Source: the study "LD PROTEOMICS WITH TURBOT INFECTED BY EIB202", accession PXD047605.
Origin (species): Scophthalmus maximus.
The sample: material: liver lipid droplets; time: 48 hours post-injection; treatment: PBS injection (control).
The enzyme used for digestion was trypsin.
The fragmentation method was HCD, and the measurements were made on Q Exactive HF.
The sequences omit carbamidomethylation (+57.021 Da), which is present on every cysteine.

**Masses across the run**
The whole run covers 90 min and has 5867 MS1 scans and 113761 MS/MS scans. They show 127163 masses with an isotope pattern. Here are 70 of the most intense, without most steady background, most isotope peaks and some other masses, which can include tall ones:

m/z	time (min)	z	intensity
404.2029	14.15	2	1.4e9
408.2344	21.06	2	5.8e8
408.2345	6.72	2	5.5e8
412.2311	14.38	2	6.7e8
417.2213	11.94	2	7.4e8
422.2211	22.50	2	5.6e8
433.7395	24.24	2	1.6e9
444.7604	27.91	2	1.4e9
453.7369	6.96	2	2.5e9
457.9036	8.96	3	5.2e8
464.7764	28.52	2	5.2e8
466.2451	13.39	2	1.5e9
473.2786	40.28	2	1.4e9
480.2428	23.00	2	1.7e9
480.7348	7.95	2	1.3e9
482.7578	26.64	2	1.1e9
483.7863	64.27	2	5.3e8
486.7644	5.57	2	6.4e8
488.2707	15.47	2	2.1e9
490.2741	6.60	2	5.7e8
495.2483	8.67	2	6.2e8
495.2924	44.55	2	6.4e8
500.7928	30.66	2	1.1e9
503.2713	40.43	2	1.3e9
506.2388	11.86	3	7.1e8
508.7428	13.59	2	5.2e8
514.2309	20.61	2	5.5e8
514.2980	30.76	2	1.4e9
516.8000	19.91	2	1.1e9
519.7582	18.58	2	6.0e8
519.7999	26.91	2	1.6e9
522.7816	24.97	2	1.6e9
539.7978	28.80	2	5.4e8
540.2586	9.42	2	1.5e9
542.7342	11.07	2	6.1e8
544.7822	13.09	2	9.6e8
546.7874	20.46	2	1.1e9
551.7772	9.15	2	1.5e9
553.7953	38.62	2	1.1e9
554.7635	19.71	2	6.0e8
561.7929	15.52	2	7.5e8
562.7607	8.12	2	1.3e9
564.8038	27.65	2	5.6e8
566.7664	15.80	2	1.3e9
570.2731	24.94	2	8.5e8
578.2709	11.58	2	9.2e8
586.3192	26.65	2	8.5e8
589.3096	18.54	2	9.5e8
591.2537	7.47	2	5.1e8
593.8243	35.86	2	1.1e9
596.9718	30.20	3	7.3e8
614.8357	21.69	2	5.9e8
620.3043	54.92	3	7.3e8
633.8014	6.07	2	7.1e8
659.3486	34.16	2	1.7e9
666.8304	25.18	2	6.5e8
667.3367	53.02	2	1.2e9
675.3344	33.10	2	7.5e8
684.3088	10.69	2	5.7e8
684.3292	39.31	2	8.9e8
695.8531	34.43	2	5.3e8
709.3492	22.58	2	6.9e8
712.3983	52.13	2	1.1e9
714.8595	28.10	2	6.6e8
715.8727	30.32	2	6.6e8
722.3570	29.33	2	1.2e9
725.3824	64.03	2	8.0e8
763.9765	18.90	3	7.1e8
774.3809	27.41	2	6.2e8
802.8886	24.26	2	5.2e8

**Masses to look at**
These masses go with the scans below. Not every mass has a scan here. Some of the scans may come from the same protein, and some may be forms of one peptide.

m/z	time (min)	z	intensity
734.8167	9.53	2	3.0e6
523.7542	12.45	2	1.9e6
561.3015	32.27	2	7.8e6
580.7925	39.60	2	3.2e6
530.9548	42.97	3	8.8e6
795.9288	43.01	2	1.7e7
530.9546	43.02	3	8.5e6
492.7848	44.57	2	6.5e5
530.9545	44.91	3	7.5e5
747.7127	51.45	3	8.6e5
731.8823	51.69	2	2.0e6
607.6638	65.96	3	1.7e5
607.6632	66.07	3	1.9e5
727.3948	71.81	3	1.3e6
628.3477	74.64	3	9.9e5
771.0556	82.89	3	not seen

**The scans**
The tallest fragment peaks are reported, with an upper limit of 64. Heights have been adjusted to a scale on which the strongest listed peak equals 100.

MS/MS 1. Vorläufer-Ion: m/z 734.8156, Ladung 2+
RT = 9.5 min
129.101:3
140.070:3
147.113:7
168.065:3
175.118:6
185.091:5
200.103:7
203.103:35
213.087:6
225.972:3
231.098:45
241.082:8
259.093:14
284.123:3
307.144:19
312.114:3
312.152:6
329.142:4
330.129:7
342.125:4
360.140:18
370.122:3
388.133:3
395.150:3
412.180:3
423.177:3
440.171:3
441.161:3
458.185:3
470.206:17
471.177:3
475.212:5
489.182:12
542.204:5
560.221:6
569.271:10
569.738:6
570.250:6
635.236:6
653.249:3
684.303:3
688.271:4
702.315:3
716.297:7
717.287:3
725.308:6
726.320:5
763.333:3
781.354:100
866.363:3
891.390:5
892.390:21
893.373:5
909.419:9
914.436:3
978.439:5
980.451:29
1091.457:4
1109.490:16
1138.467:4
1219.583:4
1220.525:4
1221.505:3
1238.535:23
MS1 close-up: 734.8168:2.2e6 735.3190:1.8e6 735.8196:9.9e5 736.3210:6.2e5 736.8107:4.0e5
Call: TEEEAQPDVYCK
Assignment confidence: confident, 99%
Annotation: 129.10 = y1-H2O, 147.11 = y1, 200.10 = int AQ, 203.10 = a2, 213.09 = b2-H2O, 231.10 = b2, 241.08 = int EE-H2O, 259.09 = int EE, 307.14 = y2, 330.13 = int EEA, 360.14 = b3, 370.12 = int EEE-H2O, 388.13 = int EEE, 412.18 = int AQPD, 458.19 = int EEAQ, 470.21 = y3, 489.18 = b4, 542.20 = b5-H2O, 560.22 = b5, 569.27 = y4, 684.30 = y5, 688.27 = b6, 781.35 = y6, 892.39 = y7-NH3, 909.42 = y7, 980.45 = y8, 1109.49 = y9, 1220.53 = y10-H2O, 1221.51 = y10-NH3, 1238.54 = y10

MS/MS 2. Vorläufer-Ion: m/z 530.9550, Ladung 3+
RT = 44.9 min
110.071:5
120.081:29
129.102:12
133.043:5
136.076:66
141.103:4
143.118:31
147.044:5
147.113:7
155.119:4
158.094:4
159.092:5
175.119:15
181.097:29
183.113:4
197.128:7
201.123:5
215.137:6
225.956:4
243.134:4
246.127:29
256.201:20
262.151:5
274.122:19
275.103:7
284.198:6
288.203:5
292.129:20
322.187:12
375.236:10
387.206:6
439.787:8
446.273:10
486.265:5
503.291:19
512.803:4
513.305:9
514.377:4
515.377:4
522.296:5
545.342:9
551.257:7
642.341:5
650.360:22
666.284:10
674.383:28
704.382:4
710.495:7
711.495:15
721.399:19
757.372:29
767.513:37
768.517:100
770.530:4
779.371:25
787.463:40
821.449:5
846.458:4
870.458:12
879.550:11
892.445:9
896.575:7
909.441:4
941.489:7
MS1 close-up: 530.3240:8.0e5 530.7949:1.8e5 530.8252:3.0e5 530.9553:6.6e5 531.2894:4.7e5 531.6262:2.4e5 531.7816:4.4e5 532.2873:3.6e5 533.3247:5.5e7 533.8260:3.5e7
Call: KLEAAEDIAFQLSR
Assignment confidence: confident, 99%
Annotation: 120.08 = F immonium, 158.09 = y1-NH3, 175.12 = y1, 262.15 = y2, 375.24 = y3, 486.27 = y4-NH3, 503.29 = y4, 513.31 = b5, 642.34 = b6, 650.36 = y5, 704.38 = y6-NH3, 721.40 = y6, 757.37 = b7, 870.46 = b8, 941.49 = b9
Further peaks fit a co-eluting peptide: CLIEVLASR [z=2] - 274.12 = b2, 387.21 = b3, 446.27 = y4, 545.34 = y5, 674.38 = y6, 787.46 = y7

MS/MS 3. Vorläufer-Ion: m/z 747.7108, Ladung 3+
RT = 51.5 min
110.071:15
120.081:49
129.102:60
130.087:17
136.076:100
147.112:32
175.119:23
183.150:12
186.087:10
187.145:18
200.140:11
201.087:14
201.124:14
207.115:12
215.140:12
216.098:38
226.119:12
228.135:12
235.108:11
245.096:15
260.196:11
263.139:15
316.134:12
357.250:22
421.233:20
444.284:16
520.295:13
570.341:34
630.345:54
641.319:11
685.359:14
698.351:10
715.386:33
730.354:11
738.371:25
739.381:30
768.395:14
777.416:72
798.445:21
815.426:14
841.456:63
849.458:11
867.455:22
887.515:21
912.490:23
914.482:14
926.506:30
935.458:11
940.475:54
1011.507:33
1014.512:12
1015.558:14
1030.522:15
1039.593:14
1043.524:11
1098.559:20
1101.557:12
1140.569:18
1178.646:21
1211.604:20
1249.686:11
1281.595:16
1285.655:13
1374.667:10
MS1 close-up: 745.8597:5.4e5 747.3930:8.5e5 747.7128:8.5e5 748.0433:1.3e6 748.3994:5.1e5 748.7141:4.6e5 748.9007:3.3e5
Call: LKNPAEDVYAEAYFGESPLK
Assignment confidence: confident, 99%
Annotation: 120.08 = F immonium, 129.10 = y1-H2O, 130.09 = y1-NH3, 136.08 = Y immonium, 147.11 = y1, 201.09 = int AE, 207.12 = int YA-CO, 235.11 = int YA, 260.20 = y2, 263.14 = int VY, 357.25 = y3, 444.28 = y4, 630.35 = y6, 768.40 = b7, 777.42 = y7, 849.46 = b8-H2O, 867.46 = b8, 940.48 = y8, 1011.51 = y9, 1030.52 = b9, 1101.56 = b10, 1140.57 = y10, 1211.60 = y11, 1374.67 = y12
Further peaks fit a co-eluting peptide: SQLTGTINVEVDAAPQQNLNK [z=3] - 216.10 = b2, 815.43 = b8, 841.46 = y7, 912.49 = y8, 1098.56 = y10

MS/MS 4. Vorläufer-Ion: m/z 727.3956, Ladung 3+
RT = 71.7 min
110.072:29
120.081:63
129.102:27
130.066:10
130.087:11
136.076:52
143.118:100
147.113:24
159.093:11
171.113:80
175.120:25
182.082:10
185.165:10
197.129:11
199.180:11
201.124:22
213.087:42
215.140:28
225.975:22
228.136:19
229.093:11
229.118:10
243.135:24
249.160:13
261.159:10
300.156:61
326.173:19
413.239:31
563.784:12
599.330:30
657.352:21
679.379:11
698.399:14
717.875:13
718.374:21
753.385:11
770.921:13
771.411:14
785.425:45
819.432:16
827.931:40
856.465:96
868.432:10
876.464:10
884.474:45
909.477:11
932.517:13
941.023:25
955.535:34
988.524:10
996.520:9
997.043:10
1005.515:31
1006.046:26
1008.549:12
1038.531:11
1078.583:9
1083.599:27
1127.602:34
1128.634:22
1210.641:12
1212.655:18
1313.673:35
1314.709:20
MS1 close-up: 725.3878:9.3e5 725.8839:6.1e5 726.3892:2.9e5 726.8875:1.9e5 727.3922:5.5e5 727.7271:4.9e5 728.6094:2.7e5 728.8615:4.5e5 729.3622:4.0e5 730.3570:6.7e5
Call: AVELLNNLTEQVASVTSHVR
Assignment confidence: confident, 99%
Annotation: 110.07 = H immonium, 143.12 = a2, 171.11 = b2, 175.12 = y1, 197.13 = int LT-H2O, 201.12 = int VT, 215.14 = int LT, 228.14 = int LN, 229.09 = int NN, 229.12 = int VE, 243.14 = int EL, 300.16 = b3, 413.24 = b4, 599.33 = y5, 657.35 = y12++, 698.40 = y6, 770.92 = y14++, 785.43 = y7, 819.43 = y15-NH3++, 827.93 = y15++, 856.47 = y8, 884.47 = y16++, 932.52 = y17-NH3++, 941.02 = y17++, 955.54 = y9, 996.52 = y18-H2O++, 1083.60 = y10, 1212.66 = y11, 1313.67 = y12

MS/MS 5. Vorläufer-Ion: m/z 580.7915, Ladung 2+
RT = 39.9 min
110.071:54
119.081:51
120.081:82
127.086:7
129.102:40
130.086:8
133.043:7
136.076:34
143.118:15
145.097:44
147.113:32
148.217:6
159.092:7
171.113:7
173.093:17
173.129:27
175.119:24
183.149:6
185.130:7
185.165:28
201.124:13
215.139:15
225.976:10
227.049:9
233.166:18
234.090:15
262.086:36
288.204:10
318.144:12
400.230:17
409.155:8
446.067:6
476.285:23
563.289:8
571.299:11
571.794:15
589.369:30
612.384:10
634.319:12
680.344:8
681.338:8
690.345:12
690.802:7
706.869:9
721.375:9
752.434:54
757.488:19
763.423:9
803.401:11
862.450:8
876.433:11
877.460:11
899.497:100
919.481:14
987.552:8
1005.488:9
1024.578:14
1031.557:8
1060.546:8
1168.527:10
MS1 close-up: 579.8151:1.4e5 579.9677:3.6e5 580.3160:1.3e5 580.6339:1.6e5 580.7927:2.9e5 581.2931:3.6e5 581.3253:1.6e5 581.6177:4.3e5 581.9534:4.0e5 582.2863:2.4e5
Call: TCFYLSTIR
Assignment confidence: confident, 99%
Annotation: 120.08 = F immonium, 133.04 = C(cam) immonium, 136.08 = Y immonium, 175.12 = y1, 234.09 = a2, 262.09 = b2, 288.20 = y2, 409.16 = b3, 476.29 = y4, 571.79 = prec-H2O++, 589.37 = y5, 752.43 = y6, 899.50 = y7

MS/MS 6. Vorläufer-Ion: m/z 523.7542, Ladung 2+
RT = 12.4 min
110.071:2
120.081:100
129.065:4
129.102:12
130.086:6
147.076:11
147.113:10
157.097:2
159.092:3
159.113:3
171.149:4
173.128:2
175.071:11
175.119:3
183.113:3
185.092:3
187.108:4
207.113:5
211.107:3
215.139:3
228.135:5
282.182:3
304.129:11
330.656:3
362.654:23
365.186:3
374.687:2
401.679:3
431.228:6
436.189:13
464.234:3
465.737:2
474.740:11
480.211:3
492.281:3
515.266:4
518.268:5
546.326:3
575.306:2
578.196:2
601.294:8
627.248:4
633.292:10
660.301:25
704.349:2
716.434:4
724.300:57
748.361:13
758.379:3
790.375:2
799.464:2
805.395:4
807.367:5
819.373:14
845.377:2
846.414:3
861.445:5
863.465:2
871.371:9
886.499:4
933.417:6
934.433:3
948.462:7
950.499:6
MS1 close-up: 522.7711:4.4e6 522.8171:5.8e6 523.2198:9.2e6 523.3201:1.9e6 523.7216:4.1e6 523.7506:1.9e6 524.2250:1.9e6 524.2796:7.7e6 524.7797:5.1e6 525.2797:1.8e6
Call: LNWDQSQR
Assignment confidence: probable, 85%
Alternative assignments: something else (unlikely, 15%)
Annotation: 159.09 = W immonium, 175.12 = y1, 211.11 = b2-NH3, 228.14 = b2, 401.68 = y6-NH3++, 518.27 = y4, 633.29 = y5, 819.37 = y6, 933.42 = y7

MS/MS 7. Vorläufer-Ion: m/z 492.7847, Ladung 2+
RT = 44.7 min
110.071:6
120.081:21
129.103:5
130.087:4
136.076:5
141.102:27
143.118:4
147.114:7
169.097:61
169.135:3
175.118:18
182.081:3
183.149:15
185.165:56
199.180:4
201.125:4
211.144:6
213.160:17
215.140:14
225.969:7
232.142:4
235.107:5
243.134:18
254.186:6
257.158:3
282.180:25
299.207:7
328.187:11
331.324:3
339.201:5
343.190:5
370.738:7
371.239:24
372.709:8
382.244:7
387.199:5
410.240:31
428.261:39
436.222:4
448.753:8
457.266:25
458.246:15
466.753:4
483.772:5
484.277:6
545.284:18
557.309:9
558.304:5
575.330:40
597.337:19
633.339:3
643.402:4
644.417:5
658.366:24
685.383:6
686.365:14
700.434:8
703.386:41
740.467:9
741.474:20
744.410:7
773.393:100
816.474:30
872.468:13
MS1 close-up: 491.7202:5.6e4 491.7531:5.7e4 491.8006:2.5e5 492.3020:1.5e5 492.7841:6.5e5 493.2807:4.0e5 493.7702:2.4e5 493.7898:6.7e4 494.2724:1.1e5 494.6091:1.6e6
Call: unknown

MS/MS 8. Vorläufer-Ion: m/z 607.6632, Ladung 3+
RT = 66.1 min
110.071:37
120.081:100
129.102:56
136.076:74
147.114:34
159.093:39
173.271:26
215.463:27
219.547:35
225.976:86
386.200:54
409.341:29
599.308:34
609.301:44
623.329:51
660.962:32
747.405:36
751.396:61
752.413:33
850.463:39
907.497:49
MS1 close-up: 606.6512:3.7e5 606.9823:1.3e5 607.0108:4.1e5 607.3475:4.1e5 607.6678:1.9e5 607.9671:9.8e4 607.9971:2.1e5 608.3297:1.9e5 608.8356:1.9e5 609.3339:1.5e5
Call: GGSLAVITSQGVQDFLTK
Assignment confidence: probable, 90%
Annotation: 120.08 = F immonium, 129.10 = y1-H2O, 147.11 = y1, 386.20 = b5, 623.33 = y5, 751.40 = y6, 850.46 = y7, 907.50 = y8

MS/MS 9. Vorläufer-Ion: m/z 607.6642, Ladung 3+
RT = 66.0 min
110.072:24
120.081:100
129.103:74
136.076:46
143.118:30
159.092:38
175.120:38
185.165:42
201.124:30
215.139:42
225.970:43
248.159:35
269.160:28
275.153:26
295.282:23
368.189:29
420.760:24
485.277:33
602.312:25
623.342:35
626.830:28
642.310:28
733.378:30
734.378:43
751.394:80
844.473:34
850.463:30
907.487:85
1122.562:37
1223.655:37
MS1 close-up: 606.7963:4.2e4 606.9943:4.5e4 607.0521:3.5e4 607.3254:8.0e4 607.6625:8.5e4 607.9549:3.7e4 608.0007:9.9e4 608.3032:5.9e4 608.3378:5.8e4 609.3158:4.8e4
The same precursor as scan 8 and at about the same time. The peaks in common include that scan's y5, y6, y7 and y8.
Call: GGSLAVITSQGVQDFLTK
Assignment confidence: probable, 90%
Annotation: 120.08 = F immonium, 129.10 = y1-H2O, 201.12 = int SL, 215.14 = int IT, 248.16 = y2, 368.19 = b5-H2O, 485.28 = b6, 623.34 = y5, 733.38 = y6-H2O, 734.38 = y6-NH3, 751.39 = y6, 850.46 = y7, 907.49 = y8, 1122.56 = y10

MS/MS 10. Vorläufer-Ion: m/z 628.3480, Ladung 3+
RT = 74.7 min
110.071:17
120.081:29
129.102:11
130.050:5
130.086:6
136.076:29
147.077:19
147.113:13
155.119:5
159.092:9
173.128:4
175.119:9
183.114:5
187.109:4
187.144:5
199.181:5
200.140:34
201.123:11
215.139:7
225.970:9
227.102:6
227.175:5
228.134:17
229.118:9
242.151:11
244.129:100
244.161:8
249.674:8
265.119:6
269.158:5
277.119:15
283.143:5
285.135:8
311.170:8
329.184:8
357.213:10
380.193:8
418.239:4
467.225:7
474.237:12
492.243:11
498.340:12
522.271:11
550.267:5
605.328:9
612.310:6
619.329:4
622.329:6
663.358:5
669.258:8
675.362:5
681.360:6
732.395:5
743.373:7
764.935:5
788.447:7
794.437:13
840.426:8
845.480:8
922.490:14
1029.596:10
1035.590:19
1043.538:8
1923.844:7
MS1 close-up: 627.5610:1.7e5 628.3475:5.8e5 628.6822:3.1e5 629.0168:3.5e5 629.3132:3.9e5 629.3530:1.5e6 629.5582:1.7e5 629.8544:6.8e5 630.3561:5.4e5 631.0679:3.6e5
Call: NITYLPPGQSTLLQLPQ
Assignment confidence: probable, 90%
Annotation: 130.05 = y1-NH3, 136.08 = Y immonium, 147.08 = y1, 200.14 = a2, 227.10 = y2-NH3, 228.13 = b2, 244.13 = y2, 311.17 = b3-H2O, 329.18 = b3, 357.21 = y3, 380.19 = int PPGQ, 467.23 = int PPGQS, 474.24 = b4-H2O, 492.24 = b4, 605.33 = b5

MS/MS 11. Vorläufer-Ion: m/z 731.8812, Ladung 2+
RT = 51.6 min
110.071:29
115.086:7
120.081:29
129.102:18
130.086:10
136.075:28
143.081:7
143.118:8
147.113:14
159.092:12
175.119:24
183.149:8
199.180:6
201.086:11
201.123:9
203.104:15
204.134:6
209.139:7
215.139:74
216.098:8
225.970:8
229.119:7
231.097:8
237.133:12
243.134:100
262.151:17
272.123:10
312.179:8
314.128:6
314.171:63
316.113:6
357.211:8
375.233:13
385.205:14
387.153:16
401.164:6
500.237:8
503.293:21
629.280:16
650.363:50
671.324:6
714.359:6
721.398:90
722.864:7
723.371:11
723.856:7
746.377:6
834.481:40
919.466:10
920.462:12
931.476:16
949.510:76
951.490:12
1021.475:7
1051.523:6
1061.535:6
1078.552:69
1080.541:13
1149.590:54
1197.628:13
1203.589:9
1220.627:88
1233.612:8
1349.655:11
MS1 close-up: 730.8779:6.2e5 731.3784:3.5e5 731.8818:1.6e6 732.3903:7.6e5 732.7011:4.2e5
Compared with scan 2, this peptide measures about 128.10 Da lighter. Recurring here: scan 2's y1, y2, y3, y4, y5 and y6. Moved by the same mass: scan 2's b5 to 385.21 (b4 here), b7 to 629.28 (b6 here).
Call: LEAAEDIAFQLSR
Assignment confidence: confident, 99%
Annotation: 115.09 = int AA-CO, 120.08 = F immonium, 143.08 = int AA, 175.12 = y1, 201.09 = int EA, 201.12 = int LS, 215.14 = a2, 229.12 = int DI, 243.13 = b2, 262.15 = y2, 272.12 = int EAA, 314.17 = b3, 316.11 = int AED, 357.21 = a4, 375.23 = y3, 385.21 = b4, 387.15 = int AAED, 401.16 = int EAAE, 503.29 = y4, 629.28 = b6, 650.36 = y5, 721.40 = y6, 723.37 = prec-NH3++, 834.48 = y7, 949.51 = y8, 1078.55 = y9, 1149.59 = y10, 1203.59 = y11-NH3, 1220.63 = y11

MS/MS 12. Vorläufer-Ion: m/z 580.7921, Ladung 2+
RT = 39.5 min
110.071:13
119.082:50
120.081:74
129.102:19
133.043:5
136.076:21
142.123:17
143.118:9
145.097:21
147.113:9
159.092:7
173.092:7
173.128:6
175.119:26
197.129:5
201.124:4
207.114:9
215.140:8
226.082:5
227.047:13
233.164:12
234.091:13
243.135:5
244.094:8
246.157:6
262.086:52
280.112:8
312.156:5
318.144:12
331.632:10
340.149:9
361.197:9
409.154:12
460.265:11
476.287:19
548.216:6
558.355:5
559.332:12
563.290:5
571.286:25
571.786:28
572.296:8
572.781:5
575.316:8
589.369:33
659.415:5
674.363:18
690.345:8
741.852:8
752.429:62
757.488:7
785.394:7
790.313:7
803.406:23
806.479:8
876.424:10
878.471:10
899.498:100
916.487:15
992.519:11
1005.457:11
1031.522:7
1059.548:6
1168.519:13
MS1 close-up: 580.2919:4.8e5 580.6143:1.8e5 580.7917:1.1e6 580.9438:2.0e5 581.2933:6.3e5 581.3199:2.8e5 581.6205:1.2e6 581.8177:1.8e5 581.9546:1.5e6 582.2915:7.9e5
The same precursor as scan 5 and at about the same time. The peaks in common include that scan's b2, b3, y1, y4, y5, y6 and y7.
Call: TCFYLSTIR
Assignment confidence: confident, 98%
Annotation: 120.08 = F immonium, 133.04 = C(cam) immonium, 136.08 = Y immonium, 173.13 = int LS-CO, 175.12 = y1, 197.13 = int TI-H2O, 201.12 = int LS, 215.14 = int TI, 234.09 = a2, 262.09 = b2, 409.15 = b3, 476.29 = y4, 571.79 = prec-H2O++, 589.37 = y5, 752.43 = y6, 899.50 = y7

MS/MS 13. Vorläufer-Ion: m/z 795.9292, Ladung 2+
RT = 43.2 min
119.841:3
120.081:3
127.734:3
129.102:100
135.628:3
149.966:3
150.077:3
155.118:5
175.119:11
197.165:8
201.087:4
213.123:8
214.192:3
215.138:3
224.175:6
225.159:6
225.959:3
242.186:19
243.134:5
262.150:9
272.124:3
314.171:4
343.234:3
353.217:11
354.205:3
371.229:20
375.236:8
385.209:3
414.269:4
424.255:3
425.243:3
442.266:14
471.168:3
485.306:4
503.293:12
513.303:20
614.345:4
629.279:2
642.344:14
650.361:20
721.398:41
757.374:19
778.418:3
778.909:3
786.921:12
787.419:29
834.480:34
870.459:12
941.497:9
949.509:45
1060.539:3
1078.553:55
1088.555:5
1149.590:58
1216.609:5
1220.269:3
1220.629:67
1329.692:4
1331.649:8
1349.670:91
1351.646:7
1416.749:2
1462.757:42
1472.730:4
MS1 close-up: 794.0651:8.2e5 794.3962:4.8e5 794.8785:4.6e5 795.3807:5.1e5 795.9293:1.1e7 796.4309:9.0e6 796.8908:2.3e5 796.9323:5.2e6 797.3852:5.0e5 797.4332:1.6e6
Same neutral mass as scan 2, at another charge, but 2 min earlier. Recurring here: scan 2's b8, b9, y1, y2, y3, y4, y5 and y6.
Call: KLEAAEDIAFQLSR
Assignment confidence: confident, 99%
Annotation: 120.08 = F immonium, 175.12 = y1, 201.09 = int EA, 214.19 = a2, 215.14 = int LE-CO, 224.18 = b2-H2O, 225.16 = b2-NH3, 242.19 = b2, 243.13 = int LE, 262.15 = y2, 272.12 = int EAA, 314.17 = int LEA, 343.23 = a3, 353.22 = b3-H2O, 354.21 = b3-NH3, 371.23 = b3, 375.24 = y3, 385.21 = int LEAA, 414.27 = a4, 424.26 = b4-H2O, 425.24 = b4-NH3, 442.27 = b4, 485.31 = a5, 503.29 = y4, 513.30 = b5, 642.34 = b6, 650.36 = y5, 721.40 = y6, 757.37 = b7, 786.92 = prec-H2O++, 787.42 = prec-NH3++, 834.48 = y7, 870.46 = b8, 941.50 = b9, 949.51 = y8, 1060.54 = y9-H2O, 1078.55 = y9, 1088.56 = b10, 1149.59 = y10, 1216.61 = b11, 1220.63 = y11, 1329.69 = b12, 1331.65 = y12-H2O, 1349.67 = y12, 1416.75 = b13, 1462.76 = y13

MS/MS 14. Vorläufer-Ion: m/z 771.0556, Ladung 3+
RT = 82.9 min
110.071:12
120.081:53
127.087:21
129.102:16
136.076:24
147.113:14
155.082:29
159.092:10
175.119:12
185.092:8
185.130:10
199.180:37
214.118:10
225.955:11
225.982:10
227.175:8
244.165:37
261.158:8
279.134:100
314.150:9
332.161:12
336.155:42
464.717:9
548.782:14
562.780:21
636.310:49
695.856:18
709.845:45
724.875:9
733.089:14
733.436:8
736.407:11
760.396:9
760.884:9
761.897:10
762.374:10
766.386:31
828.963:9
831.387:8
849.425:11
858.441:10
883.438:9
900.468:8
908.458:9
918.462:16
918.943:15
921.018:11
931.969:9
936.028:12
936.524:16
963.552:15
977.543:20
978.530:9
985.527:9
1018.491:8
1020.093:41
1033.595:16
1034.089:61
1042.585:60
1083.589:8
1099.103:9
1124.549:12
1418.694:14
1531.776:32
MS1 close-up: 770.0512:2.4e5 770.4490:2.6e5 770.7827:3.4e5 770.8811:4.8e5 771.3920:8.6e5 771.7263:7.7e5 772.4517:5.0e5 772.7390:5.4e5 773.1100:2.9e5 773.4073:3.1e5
Call: VADHVHDGPPVFFLPSFLGPY
Assignment confidence: confident, 99%
Annotation: 110.07 = H immonium, 120.08 = F immonium, 127.09 = int GP-CO, 136.08 = Y immonium, 155.08 = int GP, 185.09 = int PS, 261.16 = int FL, 279.13 = y2, 314.15 = int PSF-H2O, 332.16 = int PSF, 336.16 = y3, 464.72 = b9++, 562.78 = b11++, 636.31 = b12++, 709.85 = b13++, 762.37 = y7-H2O, 766.39 = b14++, 831.39 = b8, 849.43 = b16-H2O++, 858.44 = b16++, 931.97 = b17++, 1124.55 = b11, 1418.69 = b13, 1531.78 = b14

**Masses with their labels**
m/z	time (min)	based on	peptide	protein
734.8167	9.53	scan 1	TEEEAQPDVYCK	si:dkey-26c10.5
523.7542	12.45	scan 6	LNWDQSQR	si:dkey-26c10.5
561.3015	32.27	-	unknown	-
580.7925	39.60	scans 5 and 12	TCFYLSTIR	si:dkey-26c10.5
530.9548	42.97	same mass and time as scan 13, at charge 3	KLEAAEDIAFQLSR	Prohibitin (A0A6A4SPQ5)
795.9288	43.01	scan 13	KLEAAEDIAFQLSR	Prohibitin (A0A6A4SPQ5)
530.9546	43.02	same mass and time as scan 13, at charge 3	KLEAAEDIAFQLSR	Prohibitin (A0A6A4SPQ5)
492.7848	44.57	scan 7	unknown	-
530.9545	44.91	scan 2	KLEAAEDIAFQLSR	Prohibitin (A0A6A4SPQ5)
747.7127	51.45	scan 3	LKNPAEDVYAEAYFGESPLK	si:dkey-26c10.5
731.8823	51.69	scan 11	LEAAEDIAFQLSR	Prohibitin (A0A6A4SPQ5)
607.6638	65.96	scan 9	GGSLAVITSQGVQDFLTK	si:dkey-26c10.5
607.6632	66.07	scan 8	GGSLAVITSQGVQDFLTK	si:dkey-26c10.5
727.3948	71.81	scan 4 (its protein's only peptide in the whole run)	AVELLNNLTEQVASVTSHVR	Neuroguidin (A0A6A4SCA0) (rests on one peptide)
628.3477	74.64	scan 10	NITYLPPGQSTLLQLPQ	Prohibitin (A0A6A4SPQ5)
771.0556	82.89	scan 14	VADHVHDGPPVFFLPSFLGPY	clu

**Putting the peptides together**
- Scans 1, 3, 5, 6, 8, 9 and 12: 5 peptides of Si:dkey-26c10.5 (si:dkey-26c10.5, A0A8D3AKV2). These scans cover residues 28-59, 158-174 and 180-197 of its 268 residues.
- Scans 2, 10, 11 and 13: 3 peptides of Prohibitin (F2P81_015351, A0A6A4SPQ5). These scans cover residues 306-319 and 322-338 of its 338 residues.